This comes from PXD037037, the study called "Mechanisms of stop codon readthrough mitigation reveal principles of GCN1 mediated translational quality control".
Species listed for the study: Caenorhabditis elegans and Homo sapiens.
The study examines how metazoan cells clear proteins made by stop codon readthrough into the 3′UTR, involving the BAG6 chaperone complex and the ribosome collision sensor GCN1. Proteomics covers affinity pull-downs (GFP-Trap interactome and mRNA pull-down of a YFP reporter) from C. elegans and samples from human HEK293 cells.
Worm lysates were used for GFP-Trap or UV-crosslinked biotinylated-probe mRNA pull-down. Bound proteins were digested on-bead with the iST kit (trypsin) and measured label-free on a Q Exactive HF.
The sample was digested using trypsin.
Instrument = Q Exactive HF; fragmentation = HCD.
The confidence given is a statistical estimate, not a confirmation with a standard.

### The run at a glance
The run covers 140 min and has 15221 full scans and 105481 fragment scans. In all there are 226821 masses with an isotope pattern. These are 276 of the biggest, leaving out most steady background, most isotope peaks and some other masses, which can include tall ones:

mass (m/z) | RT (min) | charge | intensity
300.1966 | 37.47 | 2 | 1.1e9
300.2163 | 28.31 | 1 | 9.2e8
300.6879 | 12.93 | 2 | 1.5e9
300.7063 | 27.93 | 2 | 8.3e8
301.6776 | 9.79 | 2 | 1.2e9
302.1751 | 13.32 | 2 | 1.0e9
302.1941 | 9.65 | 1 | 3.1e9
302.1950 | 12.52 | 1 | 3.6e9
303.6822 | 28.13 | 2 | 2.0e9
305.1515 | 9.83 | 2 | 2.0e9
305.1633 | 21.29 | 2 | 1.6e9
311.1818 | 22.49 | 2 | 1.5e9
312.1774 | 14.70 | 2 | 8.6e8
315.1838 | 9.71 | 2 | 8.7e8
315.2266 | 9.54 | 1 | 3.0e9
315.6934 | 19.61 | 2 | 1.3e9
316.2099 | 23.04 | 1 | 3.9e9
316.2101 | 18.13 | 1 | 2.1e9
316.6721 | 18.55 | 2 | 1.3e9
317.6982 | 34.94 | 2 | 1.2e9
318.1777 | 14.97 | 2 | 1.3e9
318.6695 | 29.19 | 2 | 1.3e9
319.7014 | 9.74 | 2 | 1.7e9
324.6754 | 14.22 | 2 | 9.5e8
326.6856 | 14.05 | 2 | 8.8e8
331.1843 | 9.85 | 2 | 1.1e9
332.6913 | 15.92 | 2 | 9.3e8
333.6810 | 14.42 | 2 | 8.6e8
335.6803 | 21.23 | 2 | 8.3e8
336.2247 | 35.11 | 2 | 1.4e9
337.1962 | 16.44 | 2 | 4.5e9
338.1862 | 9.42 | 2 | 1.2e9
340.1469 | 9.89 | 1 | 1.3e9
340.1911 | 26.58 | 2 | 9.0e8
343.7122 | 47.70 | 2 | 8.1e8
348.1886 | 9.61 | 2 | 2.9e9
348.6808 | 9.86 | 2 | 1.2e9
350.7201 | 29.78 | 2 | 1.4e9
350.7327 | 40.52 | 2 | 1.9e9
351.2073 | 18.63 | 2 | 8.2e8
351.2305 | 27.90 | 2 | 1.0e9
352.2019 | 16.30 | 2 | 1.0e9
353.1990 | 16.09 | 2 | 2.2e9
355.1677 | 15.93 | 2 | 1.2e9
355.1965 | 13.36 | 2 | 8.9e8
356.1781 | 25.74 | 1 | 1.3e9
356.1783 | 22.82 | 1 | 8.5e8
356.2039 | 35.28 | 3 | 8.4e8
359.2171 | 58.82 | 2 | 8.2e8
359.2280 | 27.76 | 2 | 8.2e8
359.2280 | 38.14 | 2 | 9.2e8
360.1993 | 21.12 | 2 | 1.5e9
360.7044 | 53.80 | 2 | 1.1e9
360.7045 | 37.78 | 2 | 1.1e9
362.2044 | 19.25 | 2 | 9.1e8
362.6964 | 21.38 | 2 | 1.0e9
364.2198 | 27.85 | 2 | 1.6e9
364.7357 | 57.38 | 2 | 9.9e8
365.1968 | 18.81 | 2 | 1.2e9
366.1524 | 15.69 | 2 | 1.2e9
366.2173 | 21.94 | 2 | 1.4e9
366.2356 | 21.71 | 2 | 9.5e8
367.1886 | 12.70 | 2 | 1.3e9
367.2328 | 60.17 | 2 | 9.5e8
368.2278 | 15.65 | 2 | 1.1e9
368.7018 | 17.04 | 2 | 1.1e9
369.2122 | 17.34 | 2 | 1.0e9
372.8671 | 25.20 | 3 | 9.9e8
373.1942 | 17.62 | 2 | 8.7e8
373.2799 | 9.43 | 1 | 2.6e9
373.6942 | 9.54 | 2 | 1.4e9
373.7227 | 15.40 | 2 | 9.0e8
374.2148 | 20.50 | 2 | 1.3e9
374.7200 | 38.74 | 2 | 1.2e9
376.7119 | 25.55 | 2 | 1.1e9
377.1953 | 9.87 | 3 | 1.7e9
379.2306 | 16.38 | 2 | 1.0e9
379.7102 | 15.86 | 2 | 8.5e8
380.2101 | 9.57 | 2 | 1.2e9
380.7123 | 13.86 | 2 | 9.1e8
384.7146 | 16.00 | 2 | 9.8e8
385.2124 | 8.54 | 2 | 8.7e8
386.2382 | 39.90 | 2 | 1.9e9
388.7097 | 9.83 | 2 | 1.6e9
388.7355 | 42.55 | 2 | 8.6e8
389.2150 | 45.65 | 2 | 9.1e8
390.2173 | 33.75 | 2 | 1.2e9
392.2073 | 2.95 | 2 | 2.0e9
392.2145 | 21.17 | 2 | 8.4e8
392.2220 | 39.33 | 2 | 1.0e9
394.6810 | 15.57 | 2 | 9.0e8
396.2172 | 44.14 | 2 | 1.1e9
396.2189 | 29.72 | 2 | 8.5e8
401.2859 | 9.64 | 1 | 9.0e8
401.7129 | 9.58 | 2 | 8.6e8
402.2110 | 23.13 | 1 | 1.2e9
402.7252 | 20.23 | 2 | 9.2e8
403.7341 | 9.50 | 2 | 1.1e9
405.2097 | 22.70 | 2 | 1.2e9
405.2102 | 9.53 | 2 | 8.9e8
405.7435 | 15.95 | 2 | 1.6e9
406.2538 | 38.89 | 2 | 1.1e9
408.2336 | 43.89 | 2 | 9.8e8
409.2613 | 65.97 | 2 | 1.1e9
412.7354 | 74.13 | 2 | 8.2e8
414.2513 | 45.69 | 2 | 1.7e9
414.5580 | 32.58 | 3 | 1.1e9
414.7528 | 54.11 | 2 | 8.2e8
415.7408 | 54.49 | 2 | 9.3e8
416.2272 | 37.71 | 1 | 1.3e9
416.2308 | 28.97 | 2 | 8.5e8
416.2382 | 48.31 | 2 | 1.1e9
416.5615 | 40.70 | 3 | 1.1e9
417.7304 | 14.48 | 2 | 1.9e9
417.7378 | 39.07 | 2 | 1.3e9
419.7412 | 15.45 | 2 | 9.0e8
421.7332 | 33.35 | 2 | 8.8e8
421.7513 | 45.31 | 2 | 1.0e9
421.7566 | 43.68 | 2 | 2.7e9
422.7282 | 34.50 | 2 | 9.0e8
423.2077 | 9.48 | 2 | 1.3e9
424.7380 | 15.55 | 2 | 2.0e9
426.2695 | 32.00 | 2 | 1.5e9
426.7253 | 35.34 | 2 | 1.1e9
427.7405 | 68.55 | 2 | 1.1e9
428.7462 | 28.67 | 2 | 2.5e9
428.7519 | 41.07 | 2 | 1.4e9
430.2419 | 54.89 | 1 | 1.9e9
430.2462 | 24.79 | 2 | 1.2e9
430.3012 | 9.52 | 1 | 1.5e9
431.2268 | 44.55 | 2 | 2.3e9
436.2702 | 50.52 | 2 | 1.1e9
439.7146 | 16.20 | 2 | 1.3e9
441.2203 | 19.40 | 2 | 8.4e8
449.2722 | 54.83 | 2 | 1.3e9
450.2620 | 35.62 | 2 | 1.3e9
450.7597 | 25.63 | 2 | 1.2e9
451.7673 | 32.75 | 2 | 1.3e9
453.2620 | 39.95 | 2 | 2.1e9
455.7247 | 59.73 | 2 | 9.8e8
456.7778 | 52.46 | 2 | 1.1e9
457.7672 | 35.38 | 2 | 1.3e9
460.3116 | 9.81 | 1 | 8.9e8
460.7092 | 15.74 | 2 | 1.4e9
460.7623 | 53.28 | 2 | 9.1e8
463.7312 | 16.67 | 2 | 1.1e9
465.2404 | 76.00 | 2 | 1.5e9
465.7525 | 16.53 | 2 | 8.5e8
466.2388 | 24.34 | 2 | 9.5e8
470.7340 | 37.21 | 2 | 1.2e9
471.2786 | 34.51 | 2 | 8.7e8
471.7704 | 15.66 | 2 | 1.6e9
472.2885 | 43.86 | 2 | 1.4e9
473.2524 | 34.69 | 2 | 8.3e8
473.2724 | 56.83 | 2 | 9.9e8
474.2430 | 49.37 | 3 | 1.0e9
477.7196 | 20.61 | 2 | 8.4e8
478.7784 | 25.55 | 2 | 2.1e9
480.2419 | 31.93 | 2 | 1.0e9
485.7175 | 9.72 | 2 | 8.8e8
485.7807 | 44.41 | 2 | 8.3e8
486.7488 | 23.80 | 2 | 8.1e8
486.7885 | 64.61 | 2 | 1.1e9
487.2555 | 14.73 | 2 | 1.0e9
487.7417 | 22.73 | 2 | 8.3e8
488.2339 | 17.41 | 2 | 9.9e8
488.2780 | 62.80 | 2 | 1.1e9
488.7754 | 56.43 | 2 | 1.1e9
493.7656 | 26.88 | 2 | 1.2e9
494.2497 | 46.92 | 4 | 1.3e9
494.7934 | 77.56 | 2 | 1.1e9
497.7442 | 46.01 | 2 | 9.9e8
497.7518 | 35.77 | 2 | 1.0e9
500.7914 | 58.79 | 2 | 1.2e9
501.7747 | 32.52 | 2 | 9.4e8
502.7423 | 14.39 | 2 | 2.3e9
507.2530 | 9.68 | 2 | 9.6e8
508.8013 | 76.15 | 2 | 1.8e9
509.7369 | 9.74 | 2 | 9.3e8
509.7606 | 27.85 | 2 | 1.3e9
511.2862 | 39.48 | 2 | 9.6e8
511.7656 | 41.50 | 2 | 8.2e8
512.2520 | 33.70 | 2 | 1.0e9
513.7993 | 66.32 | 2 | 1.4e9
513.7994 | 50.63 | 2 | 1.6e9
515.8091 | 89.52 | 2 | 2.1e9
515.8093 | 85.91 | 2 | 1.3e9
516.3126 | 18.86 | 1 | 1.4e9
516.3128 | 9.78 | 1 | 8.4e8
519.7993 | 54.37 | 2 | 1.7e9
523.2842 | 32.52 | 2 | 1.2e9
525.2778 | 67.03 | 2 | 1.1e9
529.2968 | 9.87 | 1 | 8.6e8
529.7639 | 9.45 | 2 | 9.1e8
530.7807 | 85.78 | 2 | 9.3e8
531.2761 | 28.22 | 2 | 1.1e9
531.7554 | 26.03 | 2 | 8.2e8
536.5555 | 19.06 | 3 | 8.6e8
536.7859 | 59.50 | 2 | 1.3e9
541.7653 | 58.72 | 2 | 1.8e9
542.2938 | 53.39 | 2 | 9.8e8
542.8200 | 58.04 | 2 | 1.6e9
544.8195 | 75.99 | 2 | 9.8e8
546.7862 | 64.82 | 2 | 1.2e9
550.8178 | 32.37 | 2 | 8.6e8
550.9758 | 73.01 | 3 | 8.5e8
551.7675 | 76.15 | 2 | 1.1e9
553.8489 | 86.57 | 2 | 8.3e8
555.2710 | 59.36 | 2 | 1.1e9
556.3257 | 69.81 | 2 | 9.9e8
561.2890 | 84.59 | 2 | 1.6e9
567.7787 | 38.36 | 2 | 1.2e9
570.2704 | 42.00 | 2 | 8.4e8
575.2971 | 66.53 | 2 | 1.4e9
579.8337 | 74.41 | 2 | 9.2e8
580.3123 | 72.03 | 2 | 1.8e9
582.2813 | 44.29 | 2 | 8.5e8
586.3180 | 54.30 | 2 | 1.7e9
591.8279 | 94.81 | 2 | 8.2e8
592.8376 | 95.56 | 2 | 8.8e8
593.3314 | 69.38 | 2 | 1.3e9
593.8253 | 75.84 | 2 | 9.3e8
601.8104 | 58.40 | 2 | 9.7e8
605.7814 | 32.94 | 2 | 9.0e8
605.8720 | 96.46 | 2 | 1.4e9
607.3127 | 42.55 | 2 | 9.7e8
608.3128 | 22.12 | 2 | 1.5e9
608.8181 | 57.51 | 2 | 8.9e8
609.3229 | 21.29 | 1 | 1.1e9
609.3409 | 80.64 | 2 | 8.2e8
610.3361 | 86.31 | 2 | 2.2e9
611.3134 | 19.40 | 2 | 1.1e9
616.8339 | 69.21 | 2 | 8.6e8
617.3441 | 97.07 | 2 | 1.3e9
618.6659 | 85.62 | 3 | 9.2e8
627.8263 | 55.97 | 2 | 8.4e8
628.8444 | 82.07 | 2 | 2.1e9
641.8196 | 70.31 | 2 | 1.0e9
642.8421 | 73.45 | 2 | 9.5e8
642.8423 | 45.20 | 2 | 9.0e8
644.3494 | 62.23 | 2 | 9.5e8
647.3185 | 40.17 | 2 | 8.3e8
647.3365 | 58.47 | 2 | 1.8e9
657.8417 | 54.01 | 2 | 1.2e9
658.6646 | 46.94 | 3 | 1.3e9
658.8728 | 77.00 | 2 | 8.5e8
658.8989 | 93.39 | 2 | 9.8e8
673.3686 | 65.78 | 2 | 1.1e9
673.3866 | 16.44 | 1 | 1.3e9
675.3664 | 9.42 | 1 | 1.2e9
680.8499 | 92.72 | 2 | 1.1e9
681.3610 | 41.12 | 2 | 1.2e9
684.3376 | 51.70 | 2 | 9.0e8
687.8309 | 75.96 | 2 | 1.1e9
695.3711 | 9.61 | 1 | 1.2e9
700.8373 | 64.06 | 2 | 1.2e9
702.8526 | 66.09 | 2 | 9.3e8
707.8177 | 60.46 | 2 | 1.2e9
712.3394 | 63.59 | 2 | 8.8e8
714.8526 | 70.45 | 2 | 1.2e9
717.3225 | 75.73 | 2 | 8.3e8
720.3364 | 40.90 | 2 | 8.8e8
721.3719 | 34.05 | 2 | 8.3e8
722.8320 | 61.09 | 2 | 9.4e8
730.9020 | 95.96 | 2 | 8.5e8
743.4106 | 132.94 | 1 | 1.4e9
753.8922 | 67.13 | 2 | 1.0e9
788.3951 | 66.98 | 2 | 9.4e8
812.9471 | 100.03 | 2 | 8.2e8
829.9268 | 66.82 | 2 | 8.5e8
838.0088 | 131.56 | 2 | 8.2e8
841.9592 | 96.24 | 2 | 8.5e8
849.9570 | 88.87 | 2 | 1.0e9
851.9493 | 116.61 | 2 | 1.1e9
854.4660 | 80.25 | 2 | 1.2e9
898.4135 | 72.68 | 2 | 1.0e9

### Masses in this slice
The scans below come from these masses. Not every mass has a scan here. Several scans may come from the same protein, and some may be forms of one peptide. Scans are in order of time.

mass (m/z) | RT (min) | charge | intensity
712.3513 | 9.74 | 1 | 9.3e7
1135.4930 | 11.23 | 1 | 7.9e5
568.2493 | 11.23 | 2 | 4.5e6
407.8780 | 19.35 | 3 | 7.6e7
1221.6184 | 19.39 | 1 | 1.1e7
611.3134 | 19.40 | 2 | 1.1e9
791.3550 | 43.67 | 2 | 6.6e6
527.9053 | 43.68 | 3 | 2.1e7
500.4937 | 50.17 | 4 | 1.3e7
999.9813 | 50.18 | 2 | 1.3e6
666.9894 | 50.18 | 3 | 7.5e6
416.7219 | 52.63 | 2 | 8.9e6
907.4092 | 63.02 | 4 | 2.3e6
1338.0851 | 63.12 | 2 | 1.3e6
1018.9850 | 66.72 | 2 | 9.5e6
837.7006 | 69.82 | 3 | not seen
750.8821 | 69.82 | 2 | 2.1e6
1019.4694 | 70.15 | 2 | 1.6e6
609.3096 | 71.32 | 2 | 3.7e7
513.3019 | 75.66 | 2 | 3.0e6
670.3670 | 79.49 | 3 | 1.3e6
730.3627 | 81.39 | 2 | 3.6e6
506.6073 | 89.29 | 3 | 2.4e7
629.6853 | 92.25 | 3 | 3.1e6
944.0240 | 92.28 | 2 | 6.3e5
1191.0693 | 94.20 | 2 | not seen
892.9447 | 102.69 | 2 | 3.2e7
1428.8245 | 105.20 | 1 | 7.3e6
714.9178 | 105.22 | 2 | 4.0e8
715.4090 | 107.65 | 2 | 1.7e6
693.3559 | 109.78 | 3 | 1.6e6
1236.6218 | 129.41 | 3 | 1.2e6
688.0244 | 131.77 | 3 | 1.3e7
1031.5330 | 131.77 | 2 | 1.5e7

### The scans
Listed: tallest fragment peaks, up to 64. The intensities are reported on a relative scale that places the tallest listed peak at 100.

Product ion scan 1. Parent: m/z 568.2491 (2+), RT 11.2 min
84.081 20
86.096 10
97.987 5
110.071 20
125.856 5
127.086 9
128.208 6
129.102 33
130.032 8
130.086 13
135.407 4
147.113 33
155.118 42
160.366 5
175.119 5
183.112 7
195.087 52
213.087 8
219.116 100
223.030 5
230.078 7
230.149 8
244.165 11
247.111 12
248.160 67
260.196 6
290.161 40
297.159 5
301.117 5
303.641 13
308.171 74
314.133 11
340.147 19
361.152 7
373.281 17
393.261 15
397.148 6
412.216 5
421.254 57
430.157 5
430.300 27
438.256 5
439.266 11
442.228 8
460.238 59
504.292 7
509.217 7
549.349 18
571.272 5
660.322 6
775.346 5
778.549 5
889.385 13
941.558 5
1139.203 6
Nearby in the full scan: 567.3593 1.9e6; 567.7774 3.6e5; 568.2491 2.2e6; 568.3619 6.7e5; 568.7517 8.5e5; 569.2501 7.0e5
Identified fragments: a2+ 219.116 | y2+ 248.160 | y4+ 460.238 | y1-H2O+ 129.102 | y1+ 147.113 | Imm-K-NH3 84.081 | y8+ 889.385 | y1-NH3+ 130.086 | b2+ 247.111 | internal-PDT 314.133 | y2-H2O+ 230.149 | y4-H2O+ 442.228 | b3+ 361.152 | b2-CH4SO+ 183.112 | y6+ 660.322 | y5-H2O+ 571.272 | y7+ 775.346 | internal-NDAE 430.157
Candidates, best first:
#1 M[Oxidation]VNDAEPDTK 99%
Source protein: ATP-dependent RNA helicase DDX18 (DDX18, Q9NVP1, Homo sapiens)

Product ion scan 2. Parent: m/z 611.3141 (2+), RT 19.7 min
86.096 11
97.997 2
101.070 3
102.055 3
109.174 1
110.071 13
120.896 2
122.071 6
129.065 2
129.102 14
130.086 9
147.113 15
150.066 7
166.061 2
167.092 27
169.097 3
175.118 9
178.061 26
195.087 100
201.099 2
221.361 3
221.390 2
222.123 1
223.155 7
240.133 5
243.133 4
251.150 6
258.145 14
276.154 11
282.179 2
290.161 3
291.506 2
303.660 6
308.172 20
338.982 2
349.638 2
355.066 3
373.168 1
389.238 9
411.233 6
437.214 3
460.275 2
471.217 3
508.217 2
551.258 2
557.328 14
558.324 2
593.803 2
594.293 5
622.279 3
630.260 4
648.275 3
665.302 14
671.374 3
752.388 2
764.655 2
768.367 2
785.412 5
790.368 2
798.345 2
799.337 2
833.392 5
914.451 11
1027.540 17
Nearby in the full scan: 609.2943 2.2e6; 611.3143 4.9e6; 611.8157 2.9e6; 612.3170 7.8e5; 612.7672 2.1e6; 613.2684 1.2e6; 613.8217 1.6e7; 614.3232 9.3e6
Identified fragments: b2+ 195.087 | a2+ 167.092 | b3+ 308.172 | y9+ 1027.540 | y1+ 147.113 | y2-H2O+ 258.145 | y5+ 557.328 | y1-H2O+ 129.102 | b6+ 665.302 | Imm-H 110.071 | Imm-L/I 86.096 | y8+ 914.451 | y2+ 276.154 | y3+ 389.238 | y1-NH3+ 130.086 | internal-HL-CO 223.155 | internal-HL 251.150 | y7+ 785.412 | b8+ 833.392 | internal-LE 243.133 | b3-H2O+ 290.161 | b4+ 437.214 | internal-LENN 471.217 | internal-PA 169.097 | y6+ 671.374 | Imm-E 102.055 | b6-NH3+ 648.275 | b5+ 551.258 | y4+ 460.275 | internal-PAL 282.179 | b7-NH3++ 373.168
Candidates, best first:
#1 GHLENNPALEK 99%
Source protein: Large ribosomal subunit protein uL10 (RPLP0, P05388, Homo sapiens) (or a close relative)

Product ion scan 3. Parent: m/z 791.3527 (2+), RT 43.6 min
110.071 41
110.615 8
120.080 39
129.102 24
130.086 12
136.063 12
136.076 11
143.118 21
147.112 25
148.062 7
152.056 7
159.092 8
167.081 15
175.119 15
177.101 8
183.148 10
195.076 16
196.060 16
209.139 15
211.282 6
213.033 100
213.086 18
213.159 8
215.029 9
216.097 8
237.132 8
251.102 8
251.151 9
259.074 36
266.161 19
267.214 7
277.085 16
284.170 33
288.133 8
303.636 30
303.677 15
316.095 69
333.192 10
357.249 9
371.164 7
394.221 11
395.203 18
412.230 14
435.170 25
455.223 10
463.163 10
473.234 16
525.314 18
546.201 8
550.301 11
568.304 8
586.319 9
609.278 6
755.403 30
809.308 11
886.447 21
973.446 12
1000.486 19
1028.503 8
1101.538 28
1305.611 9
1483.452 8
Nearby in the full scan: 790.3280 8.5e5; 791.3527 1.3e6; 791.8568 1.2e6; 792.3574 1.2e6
Identified fragments: b3-H2O+ 316.095 | Imm-H 110.071 | Imm-F 120.080 | b2-H2O+ 259.074 | y2+ 284.170 | y6+ 755.403 | y9+ 1101.538 | y1+ 147.112 | y1-H2O+ 129.102 | y7+ 886.447 | y2-H2O+ 266.161 | y8+ 1000.486 | y3-NH3+ 395.203 | b2-CH4SO+ 213.086 | y4+ 525.314 | b2+ 277.085 | y3+ 412.230 | y1-NH3+ 130.086 | y3-H2O+ 394.221 | b4-H2O+ 463.163 | y11+ 1305.611 | internal-TN 216.097
Candidates, best first:
#1 EM[Oxidation]GFTNMTEIQHK 99%
Source protein: ATP-dependent RNA helicase DDX18 (DDX18, Q9NVP1, Homo sapiens)

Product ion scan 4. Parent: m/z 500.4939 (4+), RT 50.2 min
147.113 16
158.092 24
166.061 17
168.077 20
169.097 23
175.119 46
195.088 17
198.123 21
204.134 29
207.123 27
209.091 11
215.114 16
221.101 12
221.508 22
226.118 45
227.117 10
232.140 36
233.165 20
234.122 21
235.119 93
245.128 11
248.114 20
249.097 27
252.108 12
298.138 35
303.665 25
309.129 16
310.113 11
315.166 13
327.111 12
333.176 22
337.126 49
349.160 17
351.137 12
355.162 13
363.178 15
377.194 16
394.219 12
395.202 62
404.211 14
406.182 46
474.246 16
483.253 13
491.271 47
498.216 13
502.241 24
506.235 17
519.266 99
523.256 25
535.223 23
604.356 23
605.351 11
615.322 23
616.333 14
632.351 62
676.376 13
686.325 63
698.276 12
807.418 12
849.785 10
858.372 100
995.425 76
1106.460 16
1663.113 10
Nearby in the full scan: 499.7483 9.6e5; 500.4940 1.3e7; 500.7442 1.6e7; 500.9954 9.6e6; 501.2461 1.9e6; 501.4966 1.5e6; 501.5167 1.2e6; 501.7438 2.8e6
Identified fragments: y7+ 858.372 | b5+ 519.266 | b2+ 235.119 | y8+ 995.425 | y5+ 686.325 | y3+ 395.202 | b6+ 632.351 | a5+ 491.271 | y1+ 175.119 | b4+ 406.182 | internal-PQ 226.118 | y2+ 232.140 | a2+ 207.123 | y4+ 523.256 | b5-NH3+ 502.241 | y1-NH3+ 158.092 | a6+ 604.356 | internal-PQHGD 535.223 | b6-NH3+ 615.322 | internal-PQ-CO 198.123 | internal-HG 195.088 | y4-NH3+ 506.235 | b3+ 349.160 | internal-HNG 309.129 | y2-NH3+ 215.114 | y9-NH3+ 1106.460 | y3-H2O+ 377.194 | internal-PQH 363.178 | y8++ 498.216 | internal-HN 252.108 | internal-HGD 310.113 | internal-FP 245.128
Candidates, best first:
#1 PHNGLLFPQHGDYQYGR 99%
Source protein: Solute carrier family 35 member E1 (SLC35E1, Q96K37, Homo sapiens)

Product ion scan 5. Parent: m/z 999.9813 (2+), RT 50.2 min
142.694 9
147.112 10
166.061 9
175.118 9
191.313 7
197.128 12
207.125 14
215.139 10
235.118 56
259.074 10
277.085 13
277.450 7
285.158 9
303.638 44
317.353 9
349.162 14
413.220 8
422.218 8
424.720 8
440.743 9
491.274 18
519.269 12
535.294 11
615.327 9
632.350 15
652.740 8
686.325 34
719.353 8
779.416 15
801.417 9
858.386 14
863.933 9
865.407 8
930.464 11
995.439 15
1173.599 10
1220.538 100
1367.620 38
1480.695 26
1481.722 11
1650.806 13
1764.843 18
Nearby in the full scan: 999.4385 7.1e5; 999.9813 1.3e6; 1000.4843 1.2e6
Same neutral mass as scan 4, in a different charge state and at about the same time. Recurring here: scan 4's b2+, b3+, b5+, b6+, y1+, y5+, y7+ and y8+.
Identified fragments: y10+ 1220.538 | b2+ 235.118 | y11+ 1367.620 | y5+ 686.325 | y12+ 1480.695 | y15+ 1764.843 | a5+ 491.274 | b7+ 779.416 | y8+ 995.439 | b6+ 632.350 | y7+ 858.386 | b3+ 349.162 | a2+ 207.125 | y14+ 1650.806 | b5+ 519.269 | y1+ 175.118 | b6-NH3+ 615.327
Candidates, best first:
#1 PHNGLLFPQHGDYQYGR 99%
Source protein: Solute carrier family 35 member E1 (SLC35E1, Q96K37, Homo sapiens)

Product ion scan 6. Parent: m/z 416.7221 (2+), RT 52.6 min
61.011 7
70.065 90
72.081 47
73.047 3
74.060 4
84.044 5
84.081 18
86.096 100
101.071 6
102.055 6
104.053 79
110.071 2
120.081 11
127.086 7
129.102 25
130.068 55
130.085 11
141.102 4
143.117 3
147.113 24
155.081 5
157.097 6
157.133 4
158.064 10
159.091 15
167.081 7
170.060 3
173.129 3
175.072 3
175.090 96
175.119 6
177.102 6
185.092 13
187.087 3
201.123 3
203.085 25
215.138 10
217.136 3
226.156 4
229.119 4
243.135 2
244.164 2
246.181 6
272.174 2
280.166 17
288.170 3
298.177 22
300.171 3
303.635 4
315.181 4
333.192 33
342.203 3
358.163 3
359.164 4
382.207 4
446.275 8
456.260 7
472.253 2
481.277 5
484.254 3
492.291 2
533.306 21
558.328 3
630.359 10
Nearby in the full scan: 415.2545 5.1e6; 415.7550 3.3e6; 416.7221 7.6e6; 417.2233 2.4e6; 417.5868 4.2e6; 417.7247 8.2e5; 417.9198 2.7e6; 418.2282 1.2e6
Identified fragments: Imm-L/I 86.096 | a2+ 175.090 | Imm-P 70.065 | Imm-M 104.053 | y2+ 333.192 | y1-H2O+ 129.102 | b2+ 203.085 | y1+ 147.113 | internal-PSL 298.177 | y4+ 533.306 | Imm-K-NH3 84.081 | internal-PSL-H2O 280.166 | Imm-W 159.091 | internal-PS 185.092 | y1-NH3+ 130.085 | y5+ 630.359 | y3+ 446.275 | internal-PS-H2O 167.081 | internal-PS-CO 157.097 | y2-H2O+ 315.181 | internal-LW 300.171 | internal-SL-CO 173.129 | internal-PSLW 484.254 | internal-SL 201.123 | internal-LW-CO 272.174
Candidates, best first:
#1 MAPSLWK 99%
Source protein: ER membrane protein complex subunit 5 (MMGT1, Q8N4V1, Homo sapiens)

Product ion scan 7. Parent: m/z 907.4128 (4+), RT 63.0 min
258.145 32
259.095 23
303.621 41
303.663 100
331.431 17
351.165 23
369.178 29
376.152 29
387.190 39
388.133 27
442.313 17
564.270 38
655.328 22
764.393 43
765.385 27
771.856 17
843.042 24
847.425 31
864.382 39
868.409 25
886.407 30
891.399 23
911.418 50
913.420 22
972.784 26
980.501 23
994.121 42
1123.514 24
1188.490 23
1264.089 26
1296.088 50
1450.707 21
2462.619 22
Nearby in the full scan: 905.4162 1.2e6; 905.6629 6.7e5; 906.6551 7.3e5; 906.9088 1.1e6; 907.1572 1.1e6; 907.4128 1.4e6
Identified fragments: y9+ 911.418 | y8+ 764.393 | b3+ 387.190 | y6+ 564.270 | b2+ 258.145 | y9-CH4SO+ 847.425 | b3-H2O+ 369.178 | internal-EEE 388.133
Candidates, best first:
#1 EKEEEELFPESERPEMLSEQEHM[Oxidation]SISGSSAR selected as M+3 55%
Source protein: Poly(U)-binding-splicing factor PUF60 (PUF60, Q9UHX1, Homo sapiens), if the peptide is right

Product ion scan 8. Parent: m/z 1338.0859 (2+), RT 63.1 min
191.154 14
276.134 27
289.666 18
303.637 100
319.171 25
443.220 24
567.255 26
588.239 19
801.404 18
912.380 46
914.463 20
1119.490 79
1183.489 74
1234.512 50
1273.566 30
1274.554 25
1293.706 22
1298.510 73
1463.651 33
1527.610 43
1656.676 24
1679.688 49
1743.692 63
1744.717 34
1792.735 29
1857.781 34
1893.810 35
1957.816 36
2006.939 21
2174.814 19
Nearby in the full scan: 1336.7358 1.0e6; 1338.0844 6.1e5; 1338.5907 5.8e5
Identified fragments: y11-CH4SO+ 1119.490 | y11+ 1183.489 | y12+ 1298.510 | y16+ 1743.692 | y12-CH4SO+ 1234.512 | y16-CH4SO+ 1679.688 | y8+ 912.380 | y14+ 1527.610 | y18+ 1957.816 | b2+ 276.134 | y5+ 567.255 | y3+ 319.171 | y15+ 1656.676 | b9-H2O+ 914.463 | b6-NH3+ 588.239
Candidates, best first:
#1 FQGASNLTLSETQN[Deamidated]GDVSEETM[Oxidation]GSR 90%
Source protein: ATP-dependent RNA helicase DDX18 (DDX18, Q9NVP1, Homo sapiens)

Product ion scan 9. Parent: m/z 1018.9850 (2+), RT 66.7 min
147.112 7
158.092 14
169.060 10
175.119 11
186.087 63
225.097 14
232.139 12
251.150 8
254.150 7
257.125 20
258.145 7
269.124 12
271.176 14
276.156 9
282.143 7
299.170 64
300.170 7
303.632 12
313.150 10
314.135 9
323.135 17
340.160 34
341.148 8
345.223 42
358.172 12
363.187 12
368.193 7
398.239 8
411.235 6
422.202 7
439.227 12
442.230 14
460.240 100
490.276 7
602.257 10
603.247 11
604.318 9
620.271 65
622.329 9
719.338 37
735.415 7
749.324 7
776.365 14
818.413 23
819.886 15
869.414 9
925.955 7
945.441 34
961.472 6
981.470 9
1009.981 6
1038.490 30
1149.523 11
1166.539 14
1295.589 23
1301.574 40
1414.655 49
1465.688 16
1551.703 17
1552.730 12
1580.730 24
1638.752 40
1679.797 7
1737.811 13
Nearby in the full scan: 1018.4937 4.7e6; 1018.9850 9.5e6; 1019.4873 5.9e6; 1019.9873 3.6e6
Identified fragments: y4+ 460.240 | y5+ 620.271 | b2+ 186.087 | y6+ 719.338 | b4-H2O+ 340.160 | y9+ 1038.490 | y14+ 1580.730 | y7+ 818.413 | y11+ 1295.589 | b3+ 257.125 | y13+ 1465.688 | a2+ 158.092 | y10+ 1166.539 | y4-H2O+ 442.230 | y3+ 363.187 | b4+ 358.172 | b5-H2O+ 439.227 | y10-NH3+ 1149.523 | y5-NH3+ 603.247 | b2-NH3+ 169.060 | y5-H2O+ 602.257 | y2+ 276.156 | y8+ 981.470 | internal-PSE 314.135 | b4-NH3+ 341.148 | y2-H2O+ 258.145 | y1+ 147.112 | y15+ 1679.797 | parent-H2O++ 1009.981
Candidates, best first:
#1 ANATVDGLEQGYVVC[Carbamidomethyl]PSEK 99%
Source protein: ATP-dependent RNA helicase DDX18 (DDX18, Q9NVP1, Homo sapiens)

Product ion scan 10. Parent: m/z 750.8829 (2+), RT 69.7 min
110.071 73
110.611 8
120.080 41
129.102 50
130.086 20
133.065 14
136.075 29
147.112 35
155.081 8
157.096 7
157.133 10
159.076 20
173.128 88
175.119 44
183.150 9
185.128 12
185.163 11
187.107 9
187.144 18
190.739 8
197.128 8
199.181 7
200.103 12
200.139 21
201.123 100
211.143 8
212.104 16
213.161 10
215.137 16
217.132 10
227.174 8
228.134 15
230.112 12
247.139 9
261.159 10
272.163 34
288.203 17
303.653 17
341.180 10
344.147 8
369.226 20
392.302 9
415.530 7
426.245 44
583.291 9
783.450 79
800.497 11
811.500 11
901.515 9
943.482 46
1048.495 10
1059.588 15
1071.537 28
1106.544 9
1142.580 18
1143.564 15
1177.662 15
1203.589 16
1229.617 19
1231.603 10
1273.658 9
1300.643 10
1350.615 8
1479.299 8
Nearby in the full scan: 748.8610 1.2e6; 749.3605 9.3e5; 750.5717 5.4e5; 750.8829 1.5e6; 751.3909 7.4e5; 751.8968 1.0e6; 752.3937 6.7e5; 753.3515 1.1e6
Identified fragments: b2+ 201.123 | a2+ 173.128 | y7+ 783.450 | y8+ 943.482 | y4+ 426.245 | y1+ 175.119 | Imm-F 120.080 | b3+ 272.163 | y9+ 1071.537 | internal-AS 159.076 | y3+ 369.226 | b12+ 1229.617 | y10+ 1142.580 | internal-ASA-H2O 212.104 | internal-AQ 200.103 | internal-ASA 230.112 | internal-LA 185.128 | internal-LA-CO 157.133 | y12+ 1300.643 | b4-H2O+ 341.180 | internal-FL 261.159 | internal-GP 155.081
Candidates, best first:
#1 SLASAQC[Carbamidomethyl]PFLGPPR 99%
Source protein: Speckle-type POZ protein (SPOP, O43791, Homo sapiens)

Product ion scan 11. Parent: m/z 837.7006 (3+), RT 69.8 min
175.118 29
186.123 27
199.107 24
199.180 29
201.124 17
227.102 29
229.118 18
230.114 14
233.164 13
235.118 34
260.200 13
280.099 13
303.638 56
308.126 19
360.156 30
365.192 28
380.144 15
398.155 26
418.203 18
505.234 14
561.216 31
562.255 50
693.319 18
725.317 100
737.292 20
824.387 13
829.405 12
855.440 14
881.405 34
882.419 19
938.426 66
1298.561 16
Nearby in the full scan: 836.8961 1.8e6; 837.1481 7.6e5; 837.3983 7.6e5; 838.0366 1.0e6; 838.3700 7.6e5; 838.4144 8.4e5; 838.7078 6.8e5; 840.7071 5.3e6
Identified fragments: y7+ 725.317 | y10+ 938.426 | y6+ 562.255 | internal-PH 235.118 | y9+ 881.405 | b3+ 360.156 | y1+ 175.118 | b2+ 229.118 | internal-PHLETD 693.319 | y4+ 418.203 | a2+ 201.124 | b11+ 1298.561 | y5+ 505.234 | y8+ 824.387
Candidates, best first:
#1 LDMVPHLETDM[Oxidation]M[Oxidation]QGGVYGSGGER 95%
Source protein: A-kinase anchor protein 8-like (AKAP8L, Q9ULX6, Homo sapiens)

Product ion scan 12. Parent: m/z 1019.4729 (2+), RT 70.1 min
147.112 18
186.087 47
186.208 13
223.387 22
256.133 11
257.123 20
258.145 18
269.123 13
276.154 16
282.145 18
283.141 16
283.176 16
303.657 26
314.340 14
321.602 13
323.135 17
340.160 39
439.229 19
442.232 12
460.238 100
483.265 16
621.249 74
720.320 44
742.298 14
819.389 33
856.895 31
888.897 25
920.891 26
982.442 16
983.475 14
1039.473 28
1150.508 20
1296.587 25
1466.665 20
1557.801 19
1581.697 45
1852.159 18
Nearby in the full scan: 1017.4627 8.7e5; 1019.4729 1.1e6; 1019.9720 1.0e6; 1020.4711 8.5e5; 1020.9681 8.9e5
Identified fragments: nothing assigned
Candidates, best first: no reliable match

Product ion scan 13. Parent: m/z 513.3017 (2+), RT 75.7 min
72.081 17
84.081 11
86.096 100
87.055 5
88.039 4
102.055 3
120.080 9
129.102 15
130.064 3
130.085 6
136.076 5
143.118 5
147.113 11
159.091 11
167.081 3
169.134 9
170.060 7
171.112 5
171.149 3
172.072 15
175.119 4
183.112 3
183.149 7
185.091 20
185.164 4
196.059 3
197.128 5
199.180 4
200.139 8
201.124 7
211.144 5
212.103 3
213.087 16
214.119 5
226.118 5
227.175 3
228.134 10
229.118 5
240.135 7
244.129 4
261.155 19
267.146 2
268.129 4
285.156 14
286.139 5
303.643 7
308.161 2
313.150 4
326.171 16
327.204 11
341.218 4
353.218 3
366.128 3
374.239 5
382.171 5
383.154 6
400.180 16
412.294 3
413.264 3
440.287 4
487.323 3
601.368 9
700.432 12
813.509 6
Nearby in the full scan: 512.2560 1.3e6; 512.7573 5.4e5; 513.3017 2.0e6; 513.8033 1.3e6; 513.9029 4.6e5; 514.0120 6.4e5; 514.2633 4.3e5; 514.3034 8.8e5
Identified fragments: Imm-L/I 86.096 | a2+ 185.091 | y2+ 261.155 | Imm-V 72.081 | b2+ 213.087 | b3+ 326.171 | y1-H2O+ 129.102 | y6+ 700.432 | y1+ 147.113 | Imm-K-NH3 84.081 | internal-LVN 327.204 | internal-NL 228.134 | y5+ 601.368 | internal-NL-CO 200.139 | internal-PL-CO 183.149 | y1-NH3+ 130.085 | internal-VN 214.119 | internal-PL 211.144 | y3+ 374.239 | Imm-N 87.055 | a1+ 88.039 | internal-LVNL 440.287 | y2-NH3+ 244.129 | internal-NLI 341.218 | internal-LI-CO 199.180 | internal-LI 227.175 | y4+ 487.323 | b3-H2O+ 308.161
Candidates, best first:
#1 DPLVNLINK 99%
Source protein: Scavenger receptor class B member 1 (SCARB1, Q8WTV0, Homo sapiens)

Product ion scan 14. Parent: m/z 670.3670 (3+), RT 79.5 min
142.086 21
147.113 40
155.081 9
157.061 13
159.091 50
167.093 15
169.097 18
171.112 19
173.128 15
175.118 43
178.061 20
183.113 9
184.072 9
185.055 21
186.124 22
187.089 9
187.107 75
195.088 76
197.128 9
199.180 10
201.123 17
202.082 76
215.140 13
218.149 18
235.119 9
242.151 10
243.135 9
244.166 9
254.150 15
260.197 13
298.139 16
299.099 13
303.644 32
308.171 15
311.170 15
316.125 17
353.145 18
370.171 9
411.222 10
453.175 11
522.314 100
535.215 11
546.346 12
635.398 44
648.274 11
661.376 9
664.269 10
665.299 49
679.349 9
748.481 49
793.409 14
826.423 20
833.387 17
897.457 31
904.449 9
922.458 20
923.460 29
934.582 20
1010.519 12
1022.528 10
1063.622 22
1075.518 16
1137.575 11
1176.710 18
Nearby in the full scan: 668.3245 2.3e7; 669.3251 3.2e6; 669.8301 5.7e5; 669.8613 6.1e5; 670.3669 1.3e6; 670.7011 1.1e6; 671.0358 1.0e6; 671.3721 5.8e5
Against scan 2, the neutral mass is about 787.47 Da heavier. Shared peaks include scan 2's b2+, b3+, b6+ and b8+. Shifted by that mass: that scan's y1+ to 934.582 (y7+ here), y2+ to 1063.622 (y8+ here), y3+ to 1176.710 (y9+ here).
Identified fragments: y4+ 522.314 | b2+ 195.088 | y6+ 748.481 | b6+ 665.299 | y5+ 635.398 | y1+ 175.118 | y8+ 1063.622 | y7+ 934.582 | y9+ 1176.710 | b8+ 833.387 | b10+ 1075.518 | a2+ 167.093 | b3+ 308.171 | b6-NH3+ 648.274 | internal-PALE 411.222
Candidates, best first:
#1 GHLENNPALEK[Carboxymethyl]LLPHIR 75%
Source protein: Large ribosomal subunit protein uL10 (RPLP0, P05388, Homo sapiens), if the peptide is right

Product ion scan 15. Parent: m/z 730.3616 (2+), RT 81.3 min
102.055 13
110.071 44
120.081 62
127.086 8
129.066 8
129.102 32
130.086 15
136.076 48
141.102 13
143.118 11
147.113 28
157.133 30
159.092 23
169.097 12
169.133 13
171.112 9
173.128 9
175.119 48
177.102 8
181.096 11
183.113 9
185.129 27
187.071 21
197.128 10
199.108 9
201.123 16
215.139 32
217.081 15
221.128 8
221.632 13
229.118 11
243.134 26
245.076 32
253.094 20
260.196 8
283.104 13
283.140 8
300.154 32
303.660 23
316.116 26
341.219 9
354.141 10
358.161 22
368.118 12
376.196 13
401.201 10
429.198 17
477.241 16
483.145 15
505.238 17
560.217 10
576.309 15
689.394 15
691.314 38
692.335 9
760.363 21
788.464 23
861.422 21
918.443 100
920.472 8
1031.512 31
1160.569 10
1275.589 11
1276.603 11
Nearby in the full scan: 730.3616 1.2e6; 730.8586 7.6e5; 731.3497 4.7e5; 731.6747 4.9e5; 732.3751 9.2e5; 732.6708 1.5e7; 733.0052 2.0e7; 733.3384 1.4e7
Identified fragments: y8+ 918.443 | y1+ 175.119 | y5+ 691.314 | b3+ 300.154 | a2+ 157.133 | b2+ 185.129 | internal-ADE 316.116 | Imm-W 159.092 | internal-DEL 358.161 | y7+ 861.422 | b4+ 429.198 | y4+ 505.238 | y3+ 376.196 | Imm-E 102.055 | y11+ isotope 1276.603 | y11+ 1275.589 | y10+ 1160.569 | a4+ 401.201 | internal-LGGL 341.219
Candidates, best first:
#1 LADELGGLWENSR 99%
Source protein: Speckle-type POZ protein (SPOP, O43791, Homo sapiens)

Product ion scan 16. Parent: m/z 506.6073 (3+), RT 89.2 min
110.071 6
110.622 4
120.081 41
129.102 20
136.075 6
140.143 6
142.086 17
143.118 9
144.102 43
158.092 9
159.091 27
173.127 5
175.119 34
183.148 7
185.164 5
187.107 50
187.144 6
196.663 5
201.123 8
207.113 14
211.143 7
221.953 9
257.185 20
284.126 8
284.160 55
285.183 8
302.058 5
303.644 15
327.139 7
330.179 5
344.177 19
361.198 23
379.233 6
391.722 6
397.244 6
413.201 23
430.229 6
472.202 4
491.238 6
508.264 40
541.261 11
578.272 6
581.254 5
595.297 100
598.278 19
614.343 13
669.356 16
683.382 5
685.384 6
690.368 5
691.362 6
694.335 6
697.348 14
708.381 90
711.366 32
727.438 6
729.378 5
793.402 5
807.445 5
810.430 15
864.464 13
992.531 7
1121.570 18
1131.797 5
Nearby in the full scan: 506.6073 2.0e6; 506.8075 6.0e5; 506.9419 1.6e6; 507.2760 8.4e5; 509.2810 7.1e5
Identified fragments: nothing assigned
Candidates, best first: no confident match

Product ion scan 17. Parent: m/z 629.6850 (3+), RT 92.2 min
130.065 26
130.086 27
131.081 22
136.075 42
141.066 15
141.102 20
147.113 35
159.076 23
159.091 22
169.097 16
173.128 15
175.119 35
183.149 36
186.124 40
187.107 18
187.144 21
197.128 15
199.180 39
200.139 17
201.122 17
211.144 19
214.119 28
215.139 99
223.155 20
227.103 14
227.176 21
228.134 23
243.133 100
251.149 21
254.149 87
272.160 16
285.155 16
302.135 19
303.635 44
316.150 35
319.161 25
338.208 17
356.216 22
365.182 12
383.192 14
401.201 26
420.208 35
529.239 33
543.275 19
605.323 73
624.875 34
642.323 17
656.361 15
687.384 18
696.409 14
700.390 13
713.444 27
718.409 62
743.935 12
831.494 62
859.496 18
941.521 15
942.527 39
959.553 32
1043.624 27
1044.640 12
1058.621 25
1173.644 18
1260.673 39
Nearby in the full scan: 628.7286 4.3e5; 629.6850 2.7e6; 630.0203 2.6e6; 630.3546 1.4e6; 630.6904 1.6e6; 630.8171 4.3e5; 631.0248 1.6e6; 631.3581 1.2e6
Identified fragments: internal-IE 243.133 | internal-TI 215.139 | b3-H2O+ 254.149 | y5+ 605.323 | y6+ 718.409 | y7+ 831.494 | y8-NH3+ 942.527 | internal-IL-CO 199.180 | y11+ 1260.673 | y4+ 420.208 | y1+ 147.113 | internal-LSD 316.150 | y8+ 959.553 | y1-NH3+ 130.086 | b4+ 401.201 | y3+ 319.161 | y9+ 1058.621 | b2+ 159.076 | internal-VQ 228.134 | internal-IEI 356.216 | a2+ 131.081 | internal-TI-CO 187.144 | internal-IL 227.176 | y3-NH3+ 302.135 | y10+ 1173.644 | y12++ 687.384 | internal-LS 201.122 | internal-IEI-H2O 338.208 | internal-VQ-CO 200.139 | b3+ 272.160 | internal-LS-CO 173.128 | b2-H2O+ 141.066 | internal-TI-H2O 197.128 | b4-H2O+ 383.192 | y6-H2O+ 700.390 | y13++ 743.935
Candidates, best first:
#1 GTIEILSDVQLIK[Carbamidomethyl]TGDK 90%
Source protein: Large ribosomal subunit protein uL10 (RPLP0, P05388, Homo sapiens) (or a close relative)

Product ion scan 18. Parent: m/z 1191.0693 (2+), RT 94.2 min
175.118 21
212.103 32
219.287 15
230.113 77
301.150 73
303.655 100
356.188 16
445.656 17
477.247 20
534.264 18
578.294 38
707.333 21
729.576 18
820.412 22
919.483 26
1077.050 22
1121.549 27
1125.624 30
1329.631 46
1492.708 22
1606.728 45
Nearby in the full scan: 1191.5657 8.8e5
Identified fragments: b2+ 230.113 | b3+ 301.150 | y12+ 1329.631 | y14+ 1606.728 | y5+ 578.294 | b2-H2O+ 212.103 | y10+ 1121.549 | y8+ 919.483 | y13+ 1492.708 | y7+ 820.412 | y6+ 707.333 | y4+ 477.247
Candidates, best first:
#1 TQAVDFINYHASDVLETSGWK 99%
Source protein: Speckle-type POZ protein (SPOP, O43791, Homo sapiens)

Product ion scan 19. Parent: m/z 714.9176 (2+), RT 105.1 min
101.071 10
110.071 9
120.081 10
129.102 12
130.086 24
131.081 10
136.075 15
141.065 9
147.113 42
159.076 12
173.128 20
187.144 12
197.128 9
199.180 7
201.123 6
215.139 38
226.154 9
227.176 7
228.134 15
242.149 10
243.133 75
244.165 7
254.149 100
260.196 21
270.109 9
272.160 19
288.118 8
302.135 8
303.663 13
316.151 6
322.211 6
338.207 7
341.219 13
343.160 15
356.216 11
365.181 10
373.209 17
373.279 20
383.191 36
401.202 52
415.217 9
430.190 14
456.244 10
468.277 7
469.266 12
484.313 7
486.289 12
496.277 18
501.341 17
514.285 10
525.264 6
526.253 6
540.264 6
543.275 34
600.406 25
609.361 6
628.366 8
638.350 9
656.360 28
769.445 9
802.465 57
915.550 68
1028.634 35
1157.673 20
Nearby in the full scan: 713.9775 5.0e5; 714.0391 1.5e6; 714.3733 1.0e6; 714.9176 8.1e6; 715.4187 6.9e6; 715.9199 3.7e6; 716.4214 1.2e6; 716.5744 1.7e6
Compared with scan 17, this peptide measures about 458.21 Da lighter. Recurring here: that scan's b2+, b3+, b4+ and y1+. Shifted by that mass: that scan's y6+ to 260.196 (y2+ here), y7+ to 373.279 (y3+ here), y8+ to 501.341 (y4+ here), y9+ to 600.406 (y5+ here), y11+ to 802.465 (y7+ here).
Identified fragments: b3-H2O+ 254.149 | internal-IE 243.133 | y8+ 915.550 | y7+ 802.465 | b4+ 401.202 | y1+ 147.113 | internal-TI 215.139 | b4-H2O+ 383.191 | y9+ 1028.634 | y5+ 600.406 | y1-NH3+ 130.086 | y2+ 260.196 | y3+ 373.279 | internal-LS-CO 173.128 | y10+ 1157.673 | b3+ 272.160 | b5-H2O+ 496.277 | y4+ 501.341 | a4+ 373.209 | internal-VQ 228.134 | internal-DVQ 343.160 | internal-SDVQ 430.190 | internal-VQL 341.219 | y1-H2O+ 129.102 | internal-TI-CO 187.144 | b2+ 159.076 | a5+ 486.289 | internal-IEI 356.216 | Imm-Q 101.071 | internal-DVQL 456.244 | internal-QL 242.149 | b5+ 514.285 | a2+ 131.081 | b2-H2O+ 141.065 | internal-TI-H2O 197.128 | internal-LSDV 415.217 | internal-SDV 302.135 | internal-IL 227.176 | y4-NH3+ 484.313 | internal-IEI-H2O 338.207 | internal-IL-CO 199.180 | a3+ 244.165 | internal-LS 201.123 | internal-LSD 316.151 | b6-H2O+ 609.361
Candidates, best first:
#1 GTIEILSDVQLIK 99%
Source protein: Large ribosomal subunit protein uL10 (RPLP0, P05388, Homo sapiens) (or a close relative)

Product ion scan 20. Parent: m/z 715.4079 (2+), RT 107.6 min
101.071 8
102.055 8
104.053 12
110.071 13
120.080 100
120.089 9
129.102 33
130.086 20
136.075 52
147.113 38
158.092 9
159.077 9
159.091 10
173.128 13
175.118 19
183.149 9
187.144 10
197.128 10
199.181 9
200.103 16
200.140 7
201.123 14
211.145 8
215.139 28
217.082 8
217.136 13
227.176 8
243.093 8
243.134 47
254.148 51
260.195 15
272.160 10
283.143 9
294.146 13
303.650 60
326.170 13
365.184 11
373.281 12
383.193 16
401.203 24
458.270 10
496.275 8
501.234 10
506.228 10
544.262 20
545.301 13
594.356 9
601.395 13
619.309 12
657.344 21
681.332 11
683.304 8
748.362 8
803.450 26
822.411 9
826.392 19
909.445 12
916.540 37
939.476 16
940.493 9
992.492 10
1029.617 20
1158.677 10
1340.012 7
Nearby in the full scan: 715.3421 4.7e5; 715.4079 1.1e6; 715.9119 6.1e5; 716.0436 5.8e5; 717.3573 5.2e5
Compared with scan 19, the neutral mass is about 0.98 Da heavier. Recurring here: scan 19's b2+, b3+, b4+, y1+, y2+ and y3+. Moved by the same mass: that scan's y5+ to 601.395, y7+ to 803.450, y8+ to 916.540, y9+ to 1029.617.
Identified fragments: b3-H2O+ 254.148 | y1+ 147.113 | y8+ 916.540 | y1-H2O+ 129.102 | y7+ 803.450 | b4+ 401.203 | y9+ 1029.617 | y1-NH3+ 130.086 | b4-H2O+ 383.193 | y2+ 260.195 | y5+ 601.395 | y3+ 373.281 | b3+ 272.160 | b2+ 159.077 | Imm-E 102.055 | b5-H2O+ 496.275
Candidates, best first:
#1 GTIEILSDVQ[Deamidated]LIK 98%
Source protein: Large ribosomal subunit protein uL10 (RPLP0, P05388, Homo sapiens) (or a close relative)

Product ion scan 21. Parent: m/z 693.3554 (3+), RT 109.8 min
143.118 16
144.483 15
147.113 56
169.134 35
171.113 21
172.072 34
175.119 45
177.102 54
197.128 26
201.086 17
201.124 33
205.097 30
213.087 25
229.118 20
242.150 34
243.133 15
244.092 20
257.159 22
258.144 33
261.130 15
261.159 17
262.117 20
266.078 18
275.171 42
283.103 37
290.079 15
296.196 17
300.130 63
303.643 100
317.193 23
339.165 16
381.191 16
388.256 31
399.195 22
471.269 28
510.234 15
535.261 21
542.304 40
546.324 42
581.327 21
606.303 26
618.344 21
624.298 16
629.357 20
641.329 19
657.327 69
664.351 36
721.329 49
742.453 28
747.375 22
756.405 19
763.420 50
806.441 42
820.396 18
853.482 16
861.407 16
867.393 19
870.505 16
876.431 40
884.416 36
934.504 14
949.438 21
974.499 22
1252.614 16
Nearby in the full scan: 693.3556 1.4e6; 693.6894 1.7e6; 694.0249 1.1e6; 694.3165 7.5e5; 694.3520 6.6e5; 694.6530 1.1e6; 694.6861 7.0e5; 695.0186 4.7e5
Identified fragments: b3+ 300.130 | y1+ 147.113 | y5+ 546.324 | y2+ 275.171 | y7+ 806.441 | b3-NH3+ 283.103 | b8+ 884.416 | b2+ 172.072 | y2-NH3+ 258.144 | y3+ 388.256 | b4+ 399.195 | y2-H2O+ 257.159 | y6-CH4SO+ 629.357 | b8-NH3+ 867.393 | b6+ 641.329 | b4-H2O+ 381.191 | b6-NH3+ 624.298 | y8-CH4SO+ 870.505 | b5-H2O+ 510.234 | y8+ 934.504
Candidates, best first:
#1 NGQVELNEFLQLM[Oxidation]SAIQK 99%
Source protein: Glycerol-3-phosphate dehydrogenase, mitochondrial (GPD2, P43304, Homo sapiens)

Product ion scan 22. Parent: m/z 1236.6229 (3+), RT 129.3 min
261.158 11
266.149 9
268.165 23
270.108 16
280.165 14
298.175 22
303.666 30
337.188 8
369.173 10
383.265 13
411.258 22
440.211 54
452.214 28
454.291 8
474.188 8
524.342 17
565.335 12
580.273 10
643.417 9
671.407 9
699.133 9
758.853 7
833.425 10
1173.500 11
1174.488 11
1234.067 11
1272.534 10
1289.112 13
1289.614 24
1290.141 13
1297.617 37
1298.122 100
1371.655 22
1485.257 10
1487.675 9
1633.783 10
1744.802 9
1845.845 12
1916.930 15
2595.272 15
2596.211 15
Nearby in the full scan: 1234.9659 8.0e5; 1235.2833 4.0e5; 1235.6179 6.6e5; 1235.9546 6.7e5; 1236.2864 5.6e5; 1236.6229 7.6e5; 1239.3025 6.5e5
Identified fragments: nothing assigned
Candidates, best first: unidentified

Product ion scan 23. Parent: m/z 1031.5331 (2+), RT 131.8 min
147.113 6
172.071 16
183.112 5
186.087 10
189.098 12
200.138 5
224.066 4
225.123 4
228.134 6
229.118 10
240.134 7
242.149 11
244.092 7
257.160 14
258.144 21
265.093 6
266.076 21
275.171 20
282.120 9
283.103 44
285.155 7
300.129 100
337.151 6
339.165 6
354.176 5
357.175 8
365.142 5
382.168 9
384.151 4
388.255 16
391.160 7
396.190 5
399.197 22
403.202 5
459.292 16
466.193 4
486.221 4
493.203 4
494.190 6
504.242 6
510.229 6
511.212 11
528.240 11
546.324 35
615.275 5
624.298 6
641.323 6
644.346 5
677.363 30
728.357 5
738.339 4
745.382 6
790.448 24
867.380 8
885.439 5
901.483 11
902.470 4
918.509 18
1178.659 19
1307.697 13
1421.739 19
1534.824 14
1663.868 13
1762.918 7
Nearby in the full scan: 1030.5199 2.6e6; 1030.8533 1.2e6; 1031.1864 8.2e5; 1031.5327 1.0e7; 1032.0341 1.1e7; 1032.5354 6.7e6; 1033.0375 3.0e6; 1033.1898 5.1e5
Compared with scan 21, this peptide measures about 15.99 Da lighter. Recurring here: that scan's b2+, b3+, b4+, b6+, y1+, y2+, y3+ and y5+. Moved by the same mass: that scan's y7+ to 790.448, y8+ to 918.509.
Identified fragments: b3+ 300.129 | b3-NH3+ 283.103 | y5+ 546.324 | y6+ 677.363 | y7+ 790.448 | b4+ 399.197 | y2-NH3+ 258.144 | y2+ 275.171 | y12+ 1421.739 | y10+ 1178.659 | y8+ 918.509 | b2+ 172.071 | y3+ 388.255 | y4+ 459.292 | y2-H2O+ 257.160 | y13+ 1534.824 | y14+ 1663.868 | y11+ 1307.697 | b5-NH3+ 511.212 | b5+ 528.240 | y8-NH3+ 901.483 | internal-LQ 242.149 | internal-GQ 186.087 | internal-VE 229.118 | b3-H2O+ 282.120 | b4-NH3+ 382.168 | internal-QVE 357.175 | b8-NH3+ 867.380 | internal-NEF 391.160 | internal-NE 244.092 | internal-GQV 285.155 | b6-NH3+ 624.298 | y1+ 147.113 | internal-LNEF 504.242 | b6+ 641.323 | b5-H2O+ 510.229 | internal-QVE-H2O 339.165 | internal-QV 228.134 | internal-LMSA 403.202 | internal-QV-CO 200.138 | b7-NH3+ 738.339 | internal-ELNE 486.221
Candidates, best first:
#1 NGQVELNEFLQLMSAIQK 99%
Source protein: Glycerol-3-phosphate dehydrogenase, mitochondrial (GPD2, P43304, Homo sapiens)

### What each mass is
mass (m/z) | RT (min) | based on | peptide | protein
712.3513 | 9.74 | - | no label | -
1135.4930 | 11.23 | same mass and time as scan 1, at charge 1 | M[Oxidation]VNDAEPDTK | DDX18
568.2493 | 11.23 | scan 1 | M[Oxidation]VNDAEPDTK | DDX18
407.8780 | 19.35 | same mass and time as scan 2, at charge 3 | GHLENNPALEK | RPLP0 (or a close relative)
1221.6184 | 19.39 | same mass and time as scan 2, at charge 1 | GHLENNPALEK | RPLP0 (or a close relative)
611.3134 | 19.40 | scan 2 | GHLENNPALEK | RPLP0 (or a close relative)
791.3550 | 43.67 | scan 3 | EM[Oxidation]GFTNMTEIQHK | DDX18
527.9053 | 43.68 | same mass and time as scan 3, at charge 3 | EM[Oxidation]GFTNMTEIQHK | DDX18
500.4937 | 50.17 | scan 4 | PHNGLLFPQHGDYQYGR | SLC35E1
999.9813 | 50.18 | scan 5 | PHNGLLFPQHGDYQYGR | SLC35E1
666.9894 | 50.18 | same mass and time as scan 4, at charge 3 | PHNGLLFPQHGDYQYGR | SLC35E1
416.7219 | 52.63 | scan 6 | MAPSLWK | MMGT1
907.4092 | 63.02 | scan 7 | EKEEEELFPESERPEMLSEQEHM[Oxidation]SISGSSAR selected as M+3 (uncertain) | PUF60, if the peptide is right
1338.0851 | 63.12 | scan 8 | FQGASNLTLSETQN[Deamidated]GDVSEETM[Oxidation]GSR | DDX18
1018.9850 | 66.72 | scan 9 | ANATVDGLEQGYVVC[Carbamidomethyl]PSEK | DDX18
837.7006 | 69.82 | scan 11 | LDMVPHLETDM[Oxidation]M[Oxidation]QGGVYGSGGER | AKAP8L
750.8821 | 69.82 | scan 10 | SLASAQC[Carbamidomethyl]PFLGPPR | SPOP
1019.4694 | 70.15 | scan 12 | no label | -
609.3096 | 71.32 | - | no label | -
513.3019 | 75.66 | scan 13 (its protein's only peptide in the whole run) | DPLVNLINK | SCARB1 (rests on one peptide)
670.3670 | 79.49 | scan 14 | GHLENNPALEK[Carboxymethyl]LLPHIR (uncertain) | RPLP0, if the peptide is right
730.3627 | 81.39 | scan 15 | LADELGGLWENSR | SPOP
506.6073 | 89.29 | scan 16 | no label | -
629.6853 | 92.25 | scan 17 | GTIEILSDVQLIK[Carbamidomethyl]TGDK | RPLP0 (or a close relative)
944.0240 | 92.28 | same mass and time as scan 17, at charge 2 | GTIEILSDVQLIK[Carbamidomethyl]TGDK | RPLP0 (or a close relative)
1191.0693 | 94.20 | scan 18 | TQAVDFINYHASDVLETSGWK | SPOP
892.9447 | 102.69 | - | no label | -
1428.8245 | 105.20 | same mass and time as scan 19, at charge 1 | GTIEILSDVQLIK | RPLP0 (or a close relative)
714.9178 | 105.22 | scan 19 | GTIEILSDVQLIK | RPLP0 (or a close relative)
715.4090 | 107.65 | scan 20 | GTIEILSDVQ[Deamidated]LIK | RPLP0 (or a close relative)
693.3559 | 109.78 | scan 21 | NGQVELNEFLQLM[Oxidation]SAIQK | GPD2
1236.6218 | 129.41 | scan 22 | no label | -
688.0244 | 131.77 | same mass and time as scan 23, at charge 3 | NGQVELNEFLQLMSAIQK | GPD2
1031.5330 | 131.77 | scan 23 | NGQVELNEFLQLMSAIQK | GPD2

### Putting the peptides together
- Scans 1, 3, 8 and 9: 4 peptides of ATP-dependent RNA helicase DDX18 (DDX18, Q9NVP1, Homo sapiens). These scans cover residues 27-51, 117-126, 196-208 and 393-411 of its 670 residues.
- Scans 2, 17, 19 and 20: 3 peptides of Large ribosomal subunit protein uL10 (RPLP0, P05388, Homo sapiens). These scans cover residues 67-77 and 150-166 of its 317 residues. Each could also come from a close relative. Scan 14 may belong here too.
- Scans 10, 15 and 18: 3 peptides of Speckle-type POZ protein (SPOP, O43791, Homo sapiens). These scans cover residues 186-198, 319-339 and 355-368 of its 374 residues.